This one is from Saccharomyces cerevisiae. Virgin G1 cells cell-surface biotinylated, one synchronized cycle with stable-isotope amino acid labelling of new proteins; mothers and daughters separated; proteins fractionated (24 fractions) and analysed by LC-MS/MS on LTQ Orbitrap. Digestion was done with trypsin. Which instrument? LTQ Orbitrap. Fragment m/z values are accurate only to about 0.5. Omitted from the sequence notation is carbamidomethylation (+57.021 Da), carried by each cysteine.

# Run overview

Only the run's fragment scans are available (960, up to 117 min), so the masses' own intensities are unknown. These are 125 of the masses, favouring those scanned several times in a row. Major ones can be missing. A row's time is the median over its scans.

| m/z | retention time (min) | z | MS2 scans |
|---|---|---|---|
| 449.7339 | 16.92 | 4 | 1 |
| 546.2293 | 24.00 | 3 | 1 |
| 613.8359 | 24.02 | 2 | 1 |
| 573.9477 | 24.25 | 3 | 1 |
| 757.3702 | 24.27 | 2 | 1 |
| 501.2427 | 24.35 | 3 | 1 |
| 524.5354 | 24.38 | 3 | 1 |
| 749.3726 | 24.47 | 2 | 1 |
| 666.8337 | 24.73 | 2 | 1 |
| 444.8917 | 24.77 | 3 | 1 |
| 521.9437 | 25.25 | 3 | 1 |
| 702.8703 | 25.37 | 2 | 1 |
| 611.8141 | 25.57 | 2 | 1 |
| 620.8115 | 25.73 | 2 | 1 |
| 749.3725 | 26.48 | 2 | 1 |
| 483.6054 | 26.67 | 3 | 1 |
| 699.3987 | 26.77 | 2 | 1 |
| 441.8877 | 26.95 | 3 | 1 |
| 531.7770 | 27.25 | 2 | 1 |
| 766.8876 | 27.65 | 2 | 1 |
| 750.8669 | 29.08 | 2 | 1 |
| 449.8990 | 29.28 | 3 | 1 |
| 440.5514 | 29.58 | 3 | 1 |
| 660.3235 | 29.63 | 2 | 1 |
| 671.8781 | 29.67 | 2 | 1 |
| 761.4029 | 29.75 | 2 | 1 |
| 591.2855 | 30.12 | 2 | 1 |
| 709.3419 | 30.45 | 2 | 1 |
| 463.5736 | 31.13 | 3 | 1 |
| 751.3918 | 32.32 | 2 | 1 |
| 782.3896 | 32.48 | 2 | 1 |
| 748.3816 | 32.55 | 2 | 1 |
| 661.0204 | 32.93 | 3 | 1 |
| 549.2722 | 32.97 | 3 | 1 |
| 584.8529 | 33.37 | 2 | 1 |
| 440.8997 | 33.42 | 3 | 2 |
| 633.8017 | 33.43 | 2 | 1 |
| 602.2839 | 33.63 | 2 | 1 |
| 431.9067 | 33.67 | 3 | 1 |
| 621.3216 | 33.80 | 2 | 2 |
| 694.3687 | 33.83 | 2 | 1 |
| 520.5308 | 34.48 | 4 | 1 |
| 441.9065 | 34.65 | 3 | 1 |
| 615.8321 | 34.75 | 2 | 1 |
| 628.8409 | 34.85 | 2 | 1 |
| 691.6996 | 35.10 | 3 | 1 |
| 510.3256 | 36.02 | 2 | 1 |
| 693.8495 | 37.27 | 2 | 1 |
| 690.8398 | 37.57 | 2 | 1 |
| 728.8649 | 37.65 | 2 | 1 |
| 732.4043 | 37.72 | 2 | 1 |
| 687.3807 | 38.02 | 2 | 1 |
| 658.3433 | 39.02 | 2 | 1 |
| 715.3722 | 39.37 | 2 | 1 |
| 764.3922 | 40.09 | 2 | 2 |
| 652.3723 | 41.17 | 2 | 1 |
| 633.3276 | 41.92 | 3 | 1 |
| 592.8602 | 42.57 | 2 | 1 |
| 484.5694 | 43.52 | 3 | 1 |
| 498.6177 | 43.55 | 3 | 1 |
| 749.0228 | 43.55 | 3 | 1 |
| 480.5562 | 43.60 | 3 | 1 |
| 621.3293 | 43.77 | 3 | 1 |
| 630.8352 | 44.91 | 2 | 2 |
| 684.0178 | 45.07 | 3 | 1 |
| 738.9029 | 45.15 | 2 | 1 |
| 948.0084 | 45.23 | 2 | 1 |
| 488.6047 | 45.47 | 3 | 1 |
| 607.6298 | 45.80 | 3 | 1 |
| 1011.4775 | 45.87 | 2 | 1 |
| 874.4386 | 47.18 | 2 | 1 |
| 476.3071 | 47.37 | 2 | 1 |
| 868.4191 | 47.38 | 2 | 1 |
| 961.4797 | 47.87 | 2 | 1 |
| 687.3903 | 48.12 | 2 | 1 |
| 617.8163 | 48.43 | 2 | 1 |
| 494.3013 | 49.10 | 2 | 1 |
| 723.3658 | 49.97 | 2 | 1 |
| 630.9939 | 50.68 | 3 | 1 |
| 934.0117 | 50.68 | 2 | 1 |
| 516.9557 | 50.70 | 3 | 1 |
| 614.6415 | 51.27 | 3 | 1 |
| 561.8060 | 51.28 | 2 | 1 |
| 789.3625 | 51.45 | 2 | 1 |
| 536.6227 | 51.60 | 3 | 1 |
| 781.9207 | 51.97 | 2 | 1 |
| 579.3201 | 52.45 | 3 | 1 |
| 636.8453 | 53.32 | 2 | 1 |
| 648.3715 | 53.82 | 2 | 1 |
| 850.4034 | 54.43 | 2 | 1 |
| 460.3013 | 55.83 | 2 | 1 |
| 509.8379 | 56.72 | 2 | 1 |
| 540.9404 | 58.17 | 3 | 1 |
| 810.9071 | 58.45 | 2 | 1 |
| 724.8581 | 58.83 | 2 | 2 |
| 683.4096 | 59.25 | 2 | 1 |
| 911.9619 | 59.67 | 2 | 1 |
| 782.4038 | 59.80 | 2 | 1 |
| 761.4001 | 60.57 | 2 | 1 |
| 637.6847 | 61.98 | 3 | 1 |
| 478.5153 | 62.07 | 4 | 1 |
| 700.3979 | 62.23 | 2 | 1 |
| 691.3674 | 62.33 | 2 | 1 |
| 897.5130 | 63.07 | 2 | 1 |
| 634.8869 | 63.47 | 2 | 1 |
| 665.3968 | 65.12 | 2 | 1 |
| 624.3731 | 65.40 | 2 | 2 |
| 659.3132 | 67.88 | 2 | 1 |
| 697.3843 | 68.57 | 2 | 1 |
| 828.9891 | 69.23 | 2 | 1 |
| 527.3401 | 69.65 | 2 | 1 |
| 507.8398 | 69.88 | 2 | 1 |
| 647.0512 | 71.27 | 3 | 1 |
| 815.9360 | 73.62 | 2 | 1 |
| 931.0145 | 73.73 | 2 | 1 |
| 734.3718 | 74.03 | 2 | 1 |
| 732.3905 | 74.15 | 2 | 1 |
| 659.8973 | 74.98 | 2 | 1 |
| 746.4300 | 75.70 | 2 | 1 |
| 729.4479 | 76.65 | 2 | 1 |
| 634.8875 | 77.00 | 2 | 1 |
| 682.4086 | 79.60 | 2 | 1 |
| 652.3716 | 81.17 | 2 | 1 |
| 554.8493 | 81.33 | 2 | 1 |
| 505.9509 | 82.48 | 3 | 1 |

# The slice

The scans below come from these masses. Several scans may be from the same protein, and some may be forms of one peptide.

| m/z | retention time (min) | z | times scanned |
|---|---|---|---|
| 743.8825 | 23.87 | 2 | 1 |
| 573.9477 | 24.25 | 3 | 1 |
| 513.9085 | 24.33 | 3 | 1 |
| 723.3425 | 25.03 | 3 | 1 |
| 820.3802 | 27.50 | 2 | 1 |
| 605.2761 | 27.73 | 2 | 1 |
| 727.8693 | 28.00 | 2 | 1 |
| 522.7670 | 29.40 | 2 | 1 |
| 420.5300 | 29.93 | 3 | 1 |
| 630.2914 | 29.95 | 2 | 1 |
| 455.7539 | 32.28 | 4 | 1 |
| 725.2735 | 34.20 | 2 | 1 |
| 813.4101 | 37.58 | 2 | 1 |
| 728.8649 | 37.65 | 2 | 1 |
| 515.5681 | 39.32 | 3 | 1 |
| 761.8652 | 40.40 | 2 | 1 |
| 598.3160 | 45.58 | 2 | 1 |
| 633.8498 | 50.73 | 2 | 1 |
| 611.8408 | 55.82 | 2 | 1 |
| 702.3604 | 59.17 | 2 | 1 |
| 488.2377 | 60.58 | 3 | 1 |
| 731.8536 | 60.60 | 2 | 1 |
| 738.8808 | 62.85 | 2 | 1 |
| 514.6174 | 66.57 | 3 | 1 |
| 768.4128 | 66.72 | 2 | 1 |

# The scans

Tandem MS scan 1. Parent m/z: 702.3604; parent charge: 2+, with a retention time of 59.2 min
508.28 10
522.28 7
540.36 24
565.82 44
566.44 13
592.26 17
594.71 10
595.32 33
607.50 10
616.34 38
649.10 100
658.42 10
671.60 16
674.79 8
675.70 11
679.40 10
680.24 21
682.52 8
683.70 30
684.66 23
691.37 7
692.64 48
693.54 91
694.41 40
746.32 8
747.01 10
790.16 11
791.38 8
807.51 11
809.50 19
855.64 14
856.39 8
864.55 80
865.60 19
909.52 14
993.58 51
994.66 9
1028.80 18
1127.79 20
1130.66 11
First choice: TATHEGIVSFWR, probability 99%
Explained peaks: 508.28 y3, 522.28 b5-18, 540.36 b5, 565.82 y9^2, 595.32 y4, 616.34 y10^2, 682.52 a7, 693.54 prec-18^2, 807.51 y6, 809.50 b8, 864.55 y7, 865.60 y7 iso1, 993.58 y8, 994.66 y8 iso1, 1130.66 y9

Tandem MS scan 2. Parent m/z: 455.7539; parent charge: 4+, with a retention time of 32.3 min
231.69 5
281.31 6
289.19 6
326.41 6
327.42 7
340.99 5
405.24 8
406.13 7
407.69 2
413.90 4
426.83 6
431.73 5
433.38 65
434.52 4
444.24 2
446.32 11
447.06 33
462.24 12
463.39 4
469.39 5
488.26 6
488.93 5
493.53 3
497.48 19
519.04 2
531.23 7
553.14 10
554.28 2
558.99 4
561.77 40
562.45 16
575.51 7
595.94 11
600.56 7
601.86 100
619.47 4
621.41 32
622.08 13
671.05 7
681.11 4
First choice: none found

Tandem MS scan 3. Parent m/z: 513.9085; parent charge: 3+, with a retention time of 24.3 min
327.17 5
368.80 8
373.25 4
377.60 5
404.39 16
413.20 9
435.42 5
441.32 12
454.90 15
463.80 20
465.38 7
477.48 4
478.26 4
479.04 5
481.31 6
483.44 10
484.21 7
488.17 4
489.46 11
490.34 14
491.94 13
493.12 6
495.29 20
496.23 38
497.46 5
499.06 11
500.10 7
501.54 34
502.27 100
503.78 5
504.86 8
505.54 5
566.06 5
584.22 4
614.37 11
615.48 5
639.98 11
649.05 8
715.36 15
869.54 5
First choice: HHCMSTATIQEPK, probability 99%
Explained peaks: 327.17 b5^2, 373.25 y3, 377.60 b6^2, 404.39 b7-18^2, 413.20 b7^2, 454.90 b8-18^2, 463.80 b8^2, 501.54 y4, 584.22 b10^2, 614.37 y5, 615.48 y5 iso1, 639.98 b11-18^2, 649.05 b11^2, 715.36 y6

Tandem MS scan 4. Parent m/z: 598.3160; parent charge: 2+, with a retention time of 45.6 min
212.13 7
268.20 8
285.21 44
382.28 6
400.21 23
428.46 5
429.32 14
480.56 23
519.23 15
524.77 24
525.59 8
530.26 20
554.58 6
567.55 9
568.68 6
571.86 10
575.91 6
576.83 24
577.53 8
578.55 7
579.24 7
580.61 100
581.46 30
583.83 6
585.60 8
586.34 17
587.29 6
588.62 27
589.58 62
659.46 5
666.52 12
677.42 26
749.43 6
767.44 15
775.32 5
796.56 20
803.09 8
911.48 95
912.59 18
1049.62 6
First choice: FHDLFTPNAK(+6.02), probability 98%
Explained peaks: 268.20 b2-17, 285.21 b2, 382.28 b3-18, 400.21 b3, 519.23 y5-17, 524.77 y9^2, 589.58 prec-18^2, 666.52 y6-17, 796.56 y7, 911.48 y8, 912.59 y8 iso1

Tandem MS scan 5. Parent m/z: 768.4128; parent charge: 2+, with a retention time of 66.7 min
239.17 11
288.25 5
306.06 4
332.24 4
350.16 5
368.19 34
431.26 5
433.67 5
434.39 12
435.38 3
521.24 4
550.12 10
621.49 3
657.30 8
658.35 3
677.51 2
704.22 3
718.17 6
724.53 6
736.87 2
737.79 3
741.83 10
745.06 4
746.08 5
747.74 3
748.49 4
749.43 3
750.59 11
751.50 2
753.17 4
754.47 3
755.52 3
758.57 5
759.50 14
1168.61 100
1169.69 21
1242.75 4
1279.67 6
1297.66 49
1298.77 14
First choice: THEPTTVVTYLFK, probability 99%
Explained peaks: 239.17 b2, 350.16 b3-18, 368.19 b3, 718.17 y12^2, 748.49 b7-18, 759.50 prec-18^2, 1168.61 y10, 1169.69 y10 iso1, 1242.75 b11, 1279.67 y11-18, 1297.66 y11, 1298.77 y11 iso1

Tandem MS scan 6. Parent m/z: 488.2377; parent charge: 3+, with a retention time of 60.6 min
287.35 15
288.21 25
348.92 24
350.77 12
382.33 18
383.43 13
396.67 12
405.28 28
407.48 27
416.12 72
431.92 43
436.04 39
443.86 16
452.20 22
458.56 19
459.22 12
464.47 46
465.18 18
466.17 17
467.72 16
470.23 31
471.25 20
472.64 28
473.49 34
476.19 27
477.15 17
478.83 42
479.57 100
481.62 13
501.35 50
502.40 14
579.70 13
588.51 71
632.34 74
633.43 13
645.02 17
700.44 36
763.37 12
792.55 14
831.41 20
First choice: SHFEQAMMNVIR, probability 99%
Explained peaks: 288.21 y2, 350.77 b6^2, 382.33 y6^2, 416.12 b7^2, 501.35 y4, 502.40 y4 iso1, 588.51 b10^2, 632.34 y5, 633.43 y5 iso1, 645.02 b11^2, 700.44 b6, 763.37 y6, 831.41 b7

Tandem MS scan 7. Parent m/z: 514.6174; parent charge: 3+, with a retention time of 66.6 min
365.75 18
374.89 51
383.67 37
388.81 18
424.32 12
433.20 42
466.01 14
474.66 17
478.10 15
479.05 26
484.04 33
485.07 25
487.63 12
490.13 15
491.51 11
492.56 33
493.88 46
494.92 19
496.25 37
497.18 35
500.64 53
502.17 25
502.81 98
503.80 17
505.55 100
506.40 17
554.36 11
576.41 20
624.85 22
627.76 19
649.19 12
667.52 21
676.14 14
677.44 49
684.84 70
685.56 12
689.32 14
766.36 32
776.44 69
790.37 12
First choice: THEPTTVVTYLFK(+6.02), probability 65%
Explained peaks: 383.67 b7^2, 388.81 y6^2, 433.20 b8^2, 484.04 b9^2, 576.41 y4, 667.52 b6, 677.44 y5, 766.36 b7, 776.44 y6

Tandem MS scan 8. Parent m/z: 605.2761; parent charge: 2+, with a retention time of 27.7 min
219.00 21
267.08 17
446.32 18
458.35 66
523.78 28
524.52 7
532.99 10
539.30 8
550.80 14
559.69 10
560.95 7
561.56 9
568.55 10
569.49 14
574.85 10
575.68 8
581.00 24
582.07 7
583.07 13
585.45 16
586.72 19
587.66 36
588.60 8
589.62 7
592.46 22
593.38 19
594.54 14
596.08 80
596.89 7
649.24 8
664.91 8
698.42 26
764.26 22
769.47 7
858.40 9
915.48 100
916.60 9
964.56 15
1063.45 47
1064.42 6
First choice: YMGCHDSIVK, probability 99%
Explained peaks: 267.08 a2, 446.32 y4, 458.35 y8^2, 523.78 y9^2, 596.08 prec-18^2, 649.24 b5, 698.42 y6, 764.26 b6, 858.40 y7, 915.48 y8, 916.60 y8 iso1, 1063.45 b9, 1064.42 b9 iso1

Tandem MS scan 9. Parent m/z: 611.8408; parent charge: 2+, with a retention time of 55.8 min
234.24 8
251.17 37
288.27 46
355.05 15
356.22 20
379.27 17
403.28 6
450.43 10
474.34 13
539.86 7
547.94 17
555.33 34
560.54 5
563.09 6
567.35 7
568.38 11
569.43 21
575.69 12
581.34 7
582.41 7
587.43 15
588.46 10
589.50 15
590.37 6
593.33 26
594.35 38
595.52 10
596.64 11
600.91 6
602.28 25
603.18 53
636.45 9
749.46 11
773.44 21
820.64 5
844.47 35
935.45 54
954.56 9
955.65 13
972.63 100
First choice: IHQAWLADLR, probability 99%
Explained peaks: 251.17 b2, 288.27 y2, 379.27 b3, 403.28 y3, 450.43 b4, 474.34 y4, 555.33 y9^2, 569.43 y5-18, 587.43 y5, 603.18 prec-18^2, 636.45 b5, 749.46 b6, 773.44 y6, 820.64 b7, 844.47 y7, 935.45 b8, 954.56 y8-18, 955.65 y8-17, 972.63 y8

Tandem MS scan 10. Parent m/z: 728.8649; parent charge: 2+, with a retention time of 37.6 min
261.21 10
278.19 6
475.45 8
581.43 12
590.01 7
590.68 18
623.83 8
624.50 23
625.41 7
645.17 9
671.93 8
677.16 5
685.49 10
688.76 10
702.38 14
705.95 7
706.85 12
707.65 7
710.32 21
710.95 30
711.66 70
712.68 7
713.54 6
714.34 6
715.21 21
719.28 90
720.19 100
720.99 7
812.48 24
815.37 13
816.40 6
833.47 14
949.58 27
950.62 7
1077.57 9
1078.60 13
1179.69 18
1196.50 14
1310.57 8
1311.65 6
First choice: NYTEHSTPFLNK(+6.02), probability 99%
Explained peaks: 261.21 b2-17, 278.19 b2, 475.45 y8^2, 581.43 y10-18^2, 590.68 y10^2, 624.50 y5, 625.41 y5 iso1, 645.17 b5, 671.93 y11^2, 714.34 b6-18, 720.19 prec-18^2, 812.48 y7, 815.37 b7-18, 833.47 b7, 949.58 y8, 950.62 y8 iso1, 1077.57 b9, 1078.60 y9, 1179.69 y10

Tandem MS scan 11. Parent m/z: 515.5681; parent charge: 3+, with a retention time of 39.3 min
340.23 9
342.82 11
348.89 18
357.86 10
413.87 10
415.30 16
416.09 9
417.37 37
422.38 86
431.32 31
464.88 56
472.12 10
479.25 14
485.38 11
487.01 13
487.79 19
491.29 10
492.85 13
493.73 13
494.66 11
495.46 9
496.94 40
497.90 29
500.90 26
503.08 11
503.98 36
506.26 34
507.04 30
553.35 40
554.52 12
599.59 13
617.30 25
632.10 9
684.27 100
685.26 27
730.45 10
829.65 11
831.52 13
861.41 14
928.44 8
First choice: TYHQSPFMDQYK, probability 90%
Explained peaks: 342.82 y5^2, 348.89 b6-18^2, 357.86 b6^2, 422.38 b7-18^2, 431.32 b7^2, 464.88 y7^2, 487.79 b8-18^2, 496.94 b8^2, 553.35 y4, 617.30 b5, 684.27 y5, 685.26 y5 iso1, 831.52 y6, 861.41 b7, 928.44 y7

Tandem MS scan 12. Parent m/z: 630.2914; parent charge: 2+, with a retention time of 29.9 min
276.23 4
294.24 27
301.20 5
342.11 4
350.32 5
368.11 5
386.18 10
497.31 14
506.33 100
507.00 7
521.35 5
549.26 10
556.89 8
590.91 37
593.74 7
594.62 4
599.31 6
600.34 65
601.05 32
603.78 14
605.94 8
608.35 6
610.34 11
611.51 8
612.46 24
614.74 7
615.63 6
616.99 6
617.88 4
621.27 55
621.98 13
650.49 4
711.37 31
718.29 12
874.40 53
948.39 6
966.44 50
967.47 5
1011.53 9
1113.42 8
First choice: FTHYTSNDFK, probability 99%
Explained peaks: 276.23 y2-18, 294.24 y2, 368.11 b3-18, 386.18 b3, 497.31 y8-18^2, 506.33 y8^2, 521.35 a4, 549.26 b4, 556.89 y9^2, 610.34 y5, 621.27 prec-18^2, 650.49 b5, 711.37 y6, 874.40 y7, 948.39 b8-18, 966.44 b8, 967.47 b8 iso1, 1011.53 y8, 1113.42 b9

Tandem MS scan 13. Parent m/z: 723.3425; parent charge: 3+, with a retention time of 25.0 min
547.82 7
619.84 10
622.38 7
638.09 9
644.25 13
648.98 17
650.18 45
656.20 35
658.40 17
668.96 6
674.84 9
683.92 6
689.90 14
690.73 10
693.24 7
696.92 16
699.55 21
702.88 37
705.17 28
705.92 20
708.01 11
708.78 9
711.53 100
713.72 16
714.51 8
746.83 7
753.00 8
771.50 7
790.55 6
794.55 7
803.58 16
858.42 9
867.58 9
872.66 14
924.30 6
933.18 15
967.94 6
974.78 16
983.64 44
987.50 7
First choice: TTTMQTHENHDTISISHSK, probability 99%
Explained peaks: 619.84 y11^2, 648.98 b11^2, 656.20 y17^3, 658.40 y6, 674.84 b18^3, 689.90 y18^3, 699.55 b12^2, 746.83 b13-18^2, 753.00 y13^2, 771.50 y7, 794.55 y14-18^2, 803.58 y14^2, 867.58 y15^2, 872.66 y8, 933.18 y16^2, 967.94 b17^2, 983.64 y17^2, 987.50 y9

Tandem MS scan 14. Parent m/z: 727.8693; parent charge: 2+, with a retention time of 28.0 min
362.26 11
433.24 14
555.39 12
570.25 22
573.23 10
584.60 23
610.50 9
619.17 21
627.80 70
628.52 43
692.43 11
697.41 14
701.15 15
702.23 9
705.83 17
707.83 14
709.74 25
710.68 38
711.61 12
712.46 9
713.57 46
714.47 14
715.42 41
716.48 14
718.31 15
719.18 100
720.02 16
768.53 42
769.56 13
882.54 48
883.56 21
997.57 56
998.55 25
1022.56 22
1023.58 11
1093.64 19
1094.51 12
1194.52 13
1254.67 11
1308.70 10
First choice: SLSGIDNPTHATNK, probability 99%
Explained peaks: 362.26 y3, 433.24 y4, 555.39 b6-18, 570.25 y5, 573.23 b6, 584.60 y11^2, 627.80 y12^2, 719.18 prec-18^2, 768.53 y7, 769.56 y7 iso1, 882.54 y8, 883.56 y8 iso1, 997.57 y9, 998.55 y9 iso1, 1022.56 b10, 1023.58 b10 iso1, 1093.64 b11, 1094.51 b11 iso1, 1194.52 b12, 1254.67 y12, 1308.70 b13

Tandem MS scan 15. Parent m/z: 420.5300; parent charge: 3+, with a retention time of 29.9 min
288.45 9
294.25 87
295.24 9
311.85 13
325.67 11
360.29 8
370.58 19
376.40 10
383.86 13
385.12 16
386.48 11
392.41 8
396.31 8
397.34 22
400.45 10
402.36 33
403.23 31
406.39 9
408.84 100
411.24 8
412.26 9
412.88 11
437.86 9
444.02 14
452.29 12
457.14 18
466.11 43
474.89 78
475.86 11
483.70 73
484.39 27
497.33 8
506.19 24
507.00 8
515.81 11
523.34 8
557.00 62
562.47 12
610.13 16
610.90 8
The same neutral mass as scan 12, at another charge and at about the same time. Recurring here: scan 12's y2, y5 and y9^2.
First choice: FTHYTSNDFK, probability 99%
Explained peaks: 294.25 y2, 325.67 b5^2, 360.29 b6-18^2, 437.86 y7^2, 474.89 b8-18^2, 483.70 b8^2, 506.19 y8^2 or y4-17, 523.34 y4, 557.00 y9^2, 610.13 y5

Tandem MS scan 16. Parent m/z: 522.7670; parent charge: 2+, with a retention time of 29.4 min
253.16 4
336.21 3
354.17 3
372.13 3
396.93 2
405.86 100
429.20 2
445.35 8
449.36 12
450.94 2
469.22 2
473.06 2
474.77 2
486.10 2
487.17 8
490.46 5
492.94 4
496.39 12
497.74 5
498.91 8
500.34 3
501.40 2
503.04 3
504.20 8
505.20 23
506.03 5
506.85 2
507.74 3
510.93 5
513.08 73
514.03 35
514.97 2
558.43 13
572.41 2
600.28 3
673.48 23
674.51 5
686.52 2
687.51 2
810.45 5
First choice: FSHDLNVGR, probability 99%
Explained peaks: 354.17 b3-18, 372.13 b3, 405.86 y7^2, 445.35 y4, 449.36 y8^2, 469.22 b4-18, 487.17 b4, 558.43 y5, 600.28 b5, 673.48 y6, 674.51 y6 iso1, 810.45 y7

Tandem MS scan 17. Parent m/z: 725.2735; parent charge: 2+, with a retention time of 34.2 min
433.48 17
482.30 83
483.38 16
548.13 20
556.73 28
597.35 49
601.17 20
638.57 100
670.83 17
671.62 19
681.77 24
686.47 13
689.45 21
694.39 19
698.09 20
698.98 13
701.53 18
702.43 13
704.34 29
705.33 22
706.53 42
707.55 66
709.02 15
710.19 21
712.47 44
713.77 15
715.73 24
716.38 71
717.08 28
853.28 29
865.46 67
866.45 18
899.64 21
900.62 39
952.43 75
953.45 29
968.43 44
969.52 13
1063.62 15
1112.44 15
First choice: SSYCSHMDCFR, probability 99%
Explained peaks: 433.48 y6^2, 482.30 y3, 483.38 y3 iso1, 556.73 y8^2, 597.35 y4, 638.57 y9^2 or b10^2, 681.77 y10^2, 694.39 a6, 704.34 b6-18, 716.38 prec-18^2, 853.28 b7, 865.46 y6, 866.45 y6 iso1, 952.43 y7, 953.45 y7 iso1, 968.43 b8, 969.52 b8 iso1, 1112.44 y8

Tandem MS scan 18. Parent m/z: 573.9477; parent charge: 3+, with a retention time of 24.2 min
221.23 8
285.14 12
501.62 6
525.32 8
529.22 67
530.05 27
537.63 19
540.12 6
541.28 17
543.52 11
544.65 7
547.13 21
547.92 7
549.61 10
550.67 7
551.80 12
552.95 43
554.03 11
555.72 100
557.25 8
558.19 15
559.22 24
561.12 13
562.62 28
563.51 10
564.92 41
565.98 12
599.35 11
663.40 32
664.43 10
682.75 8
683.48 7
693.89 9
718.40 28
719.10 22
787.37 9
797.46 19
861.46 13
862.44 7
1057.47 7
First choice: M(+15.99)HAVAHPYGSLQGSDK(+6.02), probability 85%; else MH(+15.99)AVAHPYGSLQGSDK(+6.02), probability 5%
Too few site-determining ions to place the modification firmly.
Explained peaks for the first candidate: 285.14 b2, 529.22 y10^2, 540.12 y5, 663.40 b6, 664.43 b6 iso1, 682.75 y13^2, 787.37 y15^2, 797.46 y8, 1057.47 y10

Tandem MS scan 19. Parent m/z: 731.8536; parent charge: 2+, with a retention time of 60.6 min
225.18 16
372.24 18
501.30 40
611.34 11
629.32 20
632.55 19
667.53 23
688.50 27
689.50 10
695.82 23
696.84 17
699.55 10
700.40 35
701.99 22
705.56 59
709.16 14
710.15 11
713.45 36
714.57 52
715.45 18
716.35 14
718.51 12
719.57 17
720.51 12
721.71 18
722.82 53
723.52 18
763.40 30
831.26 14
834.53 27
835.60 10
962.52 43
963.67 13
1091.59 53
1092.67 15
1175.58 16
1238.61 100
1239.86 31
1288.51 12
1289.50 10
The same neutral mass as scan 6, at another charge and at about the same time. Recurring here: that scan's b6, y5 and y6.
First choice: SHFEQAMMNVIR, probability 99%
Explained peaks: 225.18 b2, 372.24 b3, 501.30 b4 or y4, 611.34 b5-18, 629.32 b5, 632.55 y5, 688.50 y11^2, 700.40 b6, 722.82 prec-18^2, 763.40 y6, 834.53 y7, 835.60 y7 iso1, 962.52 y8, 963.67 y8 iso1, 1091.59 y9, 1092.67 y9 iso1, 1175.58 b10, 1238.61 y10, 1288.51 b11, 1289.50 b11 iso1

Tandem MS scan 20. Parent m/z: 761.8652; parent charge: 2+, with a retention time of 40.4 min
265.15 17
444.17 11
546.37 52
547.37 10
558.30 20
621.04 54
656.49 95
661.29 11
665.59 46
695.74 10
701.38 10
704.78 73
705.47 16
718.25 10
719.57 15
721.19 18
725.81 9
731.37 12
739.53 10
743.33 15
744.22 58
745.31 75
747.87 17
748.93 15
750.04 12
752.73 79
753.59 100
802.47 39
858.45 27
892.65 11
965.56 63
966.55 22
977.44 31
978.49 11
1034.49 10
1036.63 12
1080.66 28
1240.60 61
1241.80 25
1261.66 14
First choice: NPACDYHLGNISR(+6.02), probability 99%
Explained peaks: 265.15 b3-18, 558.30 b5, 621.04 y10^2, 656.49 y11^2, 665.59 y6, 704.78 y12^2, 721.19 b6, 752.73 prec-18^2, 802.47 y7, 858.45 b7, 965.56 y8, 966.55 y8 iso1, 1080.66 y9, 1240.60 y10, 1241.80 y10 iso1

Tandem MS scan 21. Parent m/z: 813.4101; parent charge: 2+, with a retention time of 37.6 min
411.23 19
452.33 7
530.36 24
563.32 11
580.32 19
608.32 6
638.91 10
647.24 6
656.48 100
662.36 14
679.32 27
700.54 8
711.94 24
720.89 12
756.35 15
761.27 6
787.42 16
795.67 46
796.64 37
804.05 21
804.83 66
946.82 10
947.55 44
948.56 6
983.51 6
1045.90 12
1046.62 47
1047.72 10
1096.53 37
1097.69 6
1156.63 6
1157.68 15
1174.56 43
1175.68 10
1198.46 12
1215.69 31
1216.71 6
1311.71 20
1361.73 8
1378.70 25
First choice: NAEHQVCSGILYTK(+6.02), probability 99%
Explained peaks: 452.33 b4, 530.36 y4, 563.32 b5-17, 580.32 b5, 647.24 y11-18^2, 656.48 y11^2, 662.36 b6-17, 679.32 b6, 700.54 y6, 711.94 y12-18^2, 720.89 y12^2, 756.35 y13^2, 787.42 y7, 804.83 prec-18^2, 947.55 y8, 948.56 y8 iso1, 983.51 b9, 1046.62 y9, 1047.72 y9 iso1, 1096.53 b10, 1097.69 b10 iso1, 1156.63 y10-18, 1157.68 y10-17, 1174.56 y10, 1175.68 y10 iso1, 1311.71 y11

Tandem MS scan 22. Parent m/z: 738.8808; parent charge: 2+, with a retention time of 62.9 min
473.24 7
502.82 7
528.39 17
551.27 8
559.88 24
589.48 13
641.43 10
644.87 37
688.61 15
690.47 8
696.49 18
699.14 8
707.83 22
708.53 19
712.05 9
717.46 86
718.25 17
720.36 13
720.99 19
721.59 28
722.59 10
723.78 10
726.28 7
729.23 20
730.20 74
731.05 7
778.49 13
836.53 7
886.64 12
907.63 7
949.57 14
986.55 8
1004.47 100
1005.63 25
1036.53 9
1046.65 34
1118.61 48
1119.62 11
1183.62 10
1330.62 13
First choice: TSGINPEHLSFFK, probability 99%
Explained peaks: 473.24 b5, 502.82 y8^2, 528.39 y4, 559.88 y9^2, 641.43 y5, 644.87 y11^2, 688.61 y12^2, 699.14 b7, 730.20 prec-18^2, 778.49 y6, 836.53 b8, 907.63 y7, 949.57 b9, 986.55 y8-18, 1004.47 y8, 1005.63 y8 iso1, 1036.53 b10, 1118.61 y9, 1119.62 y9 iso1, 1183.62 b11, 1330.62 b12

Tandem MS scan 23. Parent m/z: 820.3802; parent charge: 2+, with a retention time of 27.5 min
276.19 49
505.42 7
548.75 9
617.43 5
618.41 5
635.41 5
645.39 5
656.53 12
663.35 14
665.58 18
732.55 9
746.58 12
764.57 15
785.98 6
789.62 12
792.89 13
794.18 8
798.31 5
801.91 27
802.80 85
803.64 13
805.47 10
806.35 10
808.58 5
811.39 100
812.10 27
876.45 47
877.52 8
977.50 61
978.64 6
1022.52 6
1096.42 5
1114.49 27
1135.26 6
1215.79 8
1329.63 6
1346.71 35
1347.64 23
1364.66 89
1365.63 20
First choice: FYNTHTGSNINDTR, probability 99%
Explained peaks: 276.19 y2, 505.42 y4, 618.41 y5, 635.41 a5, 645.39 b5-18, 656.53 y12-18^2, 663.35 b5, 665.58 y12^2, 732.55 y6, 764.57 b6, 811.39 prec-18^2, 876.45 y8, 877.52 y8 iso1, 977.50 y9, 978.64 y9 iso1, 1022.52 b9, 1096.42 y10-18, 1114.49 y10, 1215.79 y11, 1329.63 y12, 1346.71 b12-18, 1364.66 b12, 1365.63 b12 iso1

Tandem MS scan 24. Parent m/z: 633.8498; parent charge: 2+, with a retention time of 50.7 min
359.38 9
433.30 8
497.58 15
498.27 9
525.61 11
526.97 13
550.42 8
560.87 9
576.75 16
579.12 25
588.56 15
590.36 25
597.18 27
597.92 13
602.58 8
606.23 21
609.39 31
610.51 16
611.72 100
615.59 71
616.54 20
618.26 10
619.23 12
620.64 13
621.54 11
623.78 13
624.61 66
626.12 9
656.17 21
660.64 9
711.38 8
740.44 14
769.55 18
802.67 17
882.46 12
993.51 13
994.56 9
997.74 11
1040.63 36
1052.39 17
First choice: TIGLLLCHPDK, probability 98%
Explained peaks: 359.38 y3, 498.27 b5, 526.97 y9^2, 611.72 b6, 624.61 prec-18^2, 656.17 y5, 769.55 y6, 882.46 y7, 1052.39 y9

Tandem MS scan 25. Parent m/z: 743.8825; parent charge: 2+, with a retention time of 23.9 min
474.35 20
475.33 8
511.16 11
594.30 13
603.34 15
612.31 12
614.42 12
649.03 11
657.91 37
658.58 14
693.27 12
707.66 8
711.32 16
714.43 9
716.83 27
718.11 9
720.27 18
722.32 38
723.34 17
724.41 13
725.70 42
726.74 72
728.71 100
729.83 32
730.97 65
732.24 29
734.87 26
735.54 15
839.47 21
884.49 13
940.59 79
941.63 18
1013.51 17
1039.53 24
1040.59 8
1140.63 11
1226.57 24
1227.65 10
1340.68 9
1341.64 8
First choice: TASSTVTVHENVNK, probability 99%
Explained peaks: 474.35 y4, 475.33 y4 iso1, 603.34 y5, 614.42 y11^2, 649.03 y12-18^2, 657.91 y12^2, 734.87 prec-18^2, 839.47 y7, 884.49 b9, 940.59 y8, 941.63 y8 iso1, 1013.51 b10, 1039.53 y9, 1040.59 y9 iso1, 1140.63 y10, 1226.57 b12, 1227.65 y11, 1340.68 b13, 1341.64 b13 iso1

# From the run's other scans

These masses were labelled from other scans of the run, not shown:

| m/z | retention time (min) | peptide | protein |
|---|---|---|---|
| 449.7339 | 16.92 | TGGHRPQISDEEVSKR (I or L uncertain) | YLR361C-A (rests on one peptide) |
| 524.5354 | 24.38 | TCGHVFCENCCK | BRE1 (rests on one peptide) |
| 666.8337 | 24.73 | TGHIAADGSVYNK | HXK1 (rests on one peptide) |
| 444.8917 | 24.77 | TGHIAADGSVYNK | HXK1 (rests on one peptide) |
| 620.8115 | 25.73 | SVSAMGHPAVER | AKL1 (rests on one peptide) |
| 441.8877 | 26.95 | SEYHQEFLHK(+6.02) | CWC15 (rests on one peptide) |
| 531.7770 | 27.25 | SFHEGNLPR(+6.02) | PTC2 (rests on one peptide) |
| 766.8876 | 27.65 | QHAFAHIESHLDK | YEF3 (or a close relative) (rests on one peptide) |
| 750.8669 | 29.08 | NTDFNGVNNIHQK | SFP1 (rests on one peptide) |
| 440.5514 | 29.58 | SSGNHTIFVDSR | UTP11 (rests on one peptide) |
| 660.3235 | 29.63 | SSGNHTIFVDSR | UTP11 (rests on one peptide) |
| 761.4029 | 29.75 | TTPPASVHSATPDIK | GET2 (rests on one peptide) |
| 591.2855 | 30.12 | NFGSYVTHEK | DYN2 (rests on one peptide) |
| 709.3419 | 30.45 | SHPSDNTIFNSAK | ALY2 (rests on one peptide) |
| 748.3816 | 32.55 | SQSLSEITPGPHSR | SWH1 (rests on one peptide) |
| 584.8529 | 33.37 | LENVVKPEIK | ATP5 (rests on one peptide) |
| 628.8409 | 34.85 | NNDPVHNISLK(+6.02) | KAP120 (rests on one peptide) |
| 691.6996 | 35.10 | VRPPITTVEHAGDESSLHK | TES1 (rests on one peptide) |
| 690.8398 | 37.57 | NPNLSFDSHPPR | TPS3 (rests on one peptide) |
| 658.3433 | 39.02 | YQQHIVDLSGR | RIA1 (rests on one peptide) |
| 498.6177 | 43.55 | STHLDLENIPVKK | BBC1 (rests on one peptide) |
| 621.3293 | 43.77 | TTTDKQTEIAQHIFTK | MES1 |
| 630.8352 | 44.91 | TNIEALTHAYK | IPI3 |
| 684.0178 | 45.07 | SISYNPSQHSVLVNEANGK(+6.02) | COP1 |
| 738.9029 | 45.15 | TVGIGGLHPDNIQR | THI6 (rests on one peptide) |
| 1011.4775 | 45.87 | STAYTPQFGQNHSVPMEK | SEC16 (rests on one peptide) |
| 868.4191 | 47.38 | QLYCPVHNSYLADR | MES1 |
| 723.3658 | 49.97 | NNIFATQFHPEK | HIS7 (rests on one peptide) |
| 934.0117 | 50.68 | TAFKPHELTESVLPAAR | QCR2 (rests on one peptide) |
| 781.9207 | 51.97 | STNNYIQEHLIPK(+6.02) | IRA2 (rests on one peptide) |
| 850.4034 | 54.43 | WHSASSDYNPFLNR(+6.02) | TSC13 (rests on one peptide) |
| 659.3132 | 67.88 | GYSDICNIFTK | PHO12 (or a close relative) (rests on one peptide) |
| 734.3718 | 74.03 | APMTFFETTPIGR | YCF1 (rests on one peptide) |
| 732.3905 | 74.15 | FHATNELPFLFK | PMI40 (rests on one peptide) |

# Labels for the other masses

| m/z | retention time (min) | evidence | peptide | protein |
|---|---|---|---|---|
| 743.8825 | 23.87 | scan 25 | TASSTVTVHENVNK | SPT7 |
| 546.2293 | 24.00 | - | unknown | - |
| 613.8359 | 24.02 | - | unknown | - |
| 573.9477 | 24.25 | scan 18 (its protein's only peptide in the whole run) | M(+15.99)HAVAHPYGSLQGSDK(+6.02) (site uncertain) | ERG8 (rests on one peptide) |
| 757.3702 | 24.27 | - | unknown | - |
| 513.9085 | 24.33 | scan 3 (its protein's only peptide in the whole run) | HHCMSTATIQEPK | SBE2 (rests on one peptide) |
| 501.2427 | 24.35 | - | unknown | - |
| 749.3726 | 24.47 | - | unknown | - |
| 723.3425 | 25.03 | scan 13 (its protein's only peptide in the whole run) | TTTMQTHENHDTISISHSK | NUD1 (rests on one peptide) |
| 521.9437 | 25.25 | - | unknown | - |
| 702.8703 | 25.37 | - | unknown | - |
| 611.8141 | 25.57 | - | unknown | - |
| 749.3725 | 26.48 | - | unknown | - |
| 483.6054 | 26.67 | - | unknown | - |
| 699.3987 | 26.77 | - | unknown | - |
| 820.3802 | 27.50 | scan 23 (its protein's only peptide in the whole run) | FYNTHTGSNINDTR | MMS1 (rests on one peptide) |
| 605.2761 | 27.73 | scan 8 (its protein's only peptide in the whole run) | YMGCHDSIVK | MDN1 (rests on one peptide) |
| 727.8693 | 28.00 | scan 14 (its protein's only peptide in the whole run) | SLSGIDNPTHATNK | GIS4 (rests on one peptide) |
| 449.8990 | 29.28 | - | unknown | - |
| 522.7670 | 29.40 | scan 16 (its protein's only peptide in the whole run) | FSHDLNVGR | TMA46 (rests on one peptide) |
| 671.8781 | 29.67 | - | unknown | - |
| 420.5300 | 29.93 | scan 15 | FTHYTSNDFK | TOM1 |
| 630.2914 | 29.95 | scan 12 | FTHYTSNDFK | TOM1 |
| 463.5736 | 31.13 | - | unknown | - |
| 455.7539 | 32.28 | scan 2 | unknown | - |
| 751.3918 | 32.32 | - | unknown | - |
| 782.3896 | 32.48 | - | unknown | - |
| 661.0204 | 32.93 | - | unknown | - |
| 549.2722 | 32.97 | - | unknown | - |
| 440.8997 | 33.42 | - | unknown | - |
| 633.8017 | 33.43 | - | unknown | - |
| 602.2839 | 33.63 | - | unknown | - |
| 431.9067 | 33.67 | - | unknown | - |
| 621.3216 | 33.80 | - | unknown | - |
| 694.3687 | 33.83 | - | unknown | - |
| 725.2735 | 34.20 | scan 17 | SSYCSHMDCFR | POL2 |
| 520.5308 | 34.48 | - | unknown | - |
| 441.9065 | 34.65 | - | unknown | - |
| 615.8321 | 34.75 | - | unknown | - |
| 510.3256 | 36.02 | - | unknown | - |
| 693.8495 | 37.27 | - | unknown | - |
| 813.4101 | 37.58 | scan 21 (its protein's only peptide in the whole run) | NAEHQVCSGILYTK(+6.02) | OPY1 (rests on one peptide) |
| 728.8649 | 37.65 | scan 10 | NYTEHSTPFLNK(+6.02) | SPT7 |
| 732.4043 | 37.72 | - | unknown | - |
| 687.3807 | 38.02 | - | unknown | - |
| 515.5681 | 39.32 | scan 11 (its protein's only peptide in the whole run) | TYHQSPFMDQYK | SNF1 (rests on one peptide) |
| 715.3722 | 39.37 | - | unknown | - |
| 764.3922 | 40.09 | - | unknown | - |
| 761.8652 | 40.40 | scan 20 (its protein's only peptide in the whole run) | NPACDYHLGNISR(+6.02) | RAD53 (rests on one peptide) |
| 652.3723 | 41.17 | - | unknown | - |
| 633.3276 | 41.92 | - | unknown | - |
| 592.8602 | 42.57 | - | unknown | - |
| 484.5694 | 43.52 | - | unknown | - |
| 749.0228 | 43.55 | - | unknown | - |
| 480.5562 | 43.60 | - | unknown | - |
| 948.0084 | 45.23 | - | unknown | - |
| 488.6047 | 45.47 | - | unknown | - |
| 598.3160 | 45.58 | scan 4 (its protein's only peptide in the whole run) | FHDLFTPNAK(+6.02) | NUP157 (rests on one peptide) |
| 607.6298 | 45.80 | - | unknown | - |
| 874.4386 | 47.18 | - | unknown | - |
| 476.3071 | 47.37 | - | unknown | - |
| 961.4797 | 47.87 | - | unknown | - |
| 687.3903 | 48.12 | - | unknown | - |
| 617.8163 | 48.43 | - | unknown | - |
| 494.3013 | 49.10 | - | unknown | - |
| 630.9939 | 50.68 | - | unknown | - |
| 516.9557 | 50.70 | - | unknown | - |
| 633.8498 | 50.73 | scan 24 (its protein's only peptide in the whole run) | TIGLLLCHPDK | GEA2 (rests on one peptide) |
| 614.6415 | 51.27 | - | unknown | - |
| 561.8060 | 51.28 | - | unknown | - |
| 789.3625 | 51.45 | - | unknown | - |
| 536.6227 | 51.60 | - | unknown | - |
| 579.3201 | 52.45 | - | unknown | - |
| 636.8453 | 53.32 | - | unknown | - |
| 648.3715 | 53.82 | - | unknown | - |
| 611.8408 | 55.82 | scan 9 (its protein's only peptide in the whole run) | IHQAWLADLR | YGR130C (rests on one peptide) |
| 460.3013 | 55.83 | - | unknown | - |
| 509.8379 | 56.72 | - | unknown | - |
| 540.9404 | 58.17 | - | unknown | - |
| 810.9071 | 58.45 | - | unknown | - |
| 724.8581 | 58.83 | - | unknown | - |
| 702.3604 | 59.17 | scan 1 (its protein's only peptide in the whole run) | TATHEGIVSFWR | AAC1 (rests on one peptide) |
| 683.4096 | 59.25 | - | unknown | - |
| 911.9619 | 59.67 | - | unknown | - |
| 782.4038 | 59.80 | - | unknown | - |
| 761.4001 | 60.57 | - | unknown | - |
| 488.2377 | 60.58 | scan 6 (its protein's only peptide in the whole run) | SHFEQAMMNVIR | TRM44 (rests on one peptide) |
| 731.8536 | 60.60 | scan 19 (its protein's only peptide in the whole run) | SHFEQAMMNVIR | TRM44 (rests on one peptide) |
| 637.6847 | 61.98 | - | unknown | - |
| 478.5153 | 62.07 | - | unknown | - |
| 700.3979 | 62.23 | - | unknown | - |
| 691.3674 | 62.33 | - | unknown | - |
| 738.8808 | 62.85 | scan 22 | TSGINPEHLSFFK | TOM1 |
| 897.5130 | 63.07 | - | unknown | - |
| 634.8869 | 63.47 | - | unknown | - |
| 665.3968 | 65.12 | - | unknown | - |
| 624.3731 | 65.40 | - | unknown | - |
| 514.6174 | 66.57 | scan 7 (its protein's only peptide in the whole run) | THEPTTVVTYLFK(+6.02) (uncertain) | YDR341C, if the peptide is right (rests on one peptide) |
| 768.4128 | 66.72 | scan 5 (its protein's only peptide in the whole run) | THEPTTVVTYLFK | YDR341C (rests on one peptide) |
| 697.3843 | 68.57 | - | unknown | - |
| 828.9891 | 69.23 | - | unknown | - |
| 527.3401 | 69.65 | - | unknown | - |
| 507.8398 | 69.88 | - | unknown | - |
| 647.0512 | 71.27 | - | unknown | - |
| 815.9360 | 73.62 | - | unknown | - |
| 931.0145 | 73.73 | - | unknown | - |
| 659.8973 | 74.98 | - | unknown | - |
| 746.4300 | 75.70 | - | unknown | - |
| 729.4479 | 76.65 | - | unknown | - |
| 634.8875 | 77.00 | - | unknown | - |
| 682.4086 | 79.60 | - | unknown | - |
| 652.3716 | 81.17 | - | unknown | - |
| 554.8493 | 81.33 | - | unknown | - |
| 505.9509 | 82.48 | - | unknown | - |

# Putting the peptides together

- Scans 10 and 25: 2 peptides of SAGA complex subunit SPT7 (SPT7, P35177). These scans cover residues 458-469 and 634-647 of its 1332 residues.
- Scans 12, 15 and 22: 2 peptides of E3 ubiquitin-protein ligase TOM1 (TOM1, Q03280). These scans cover residues 211-220 and 2991-3003 of its 3268 residues.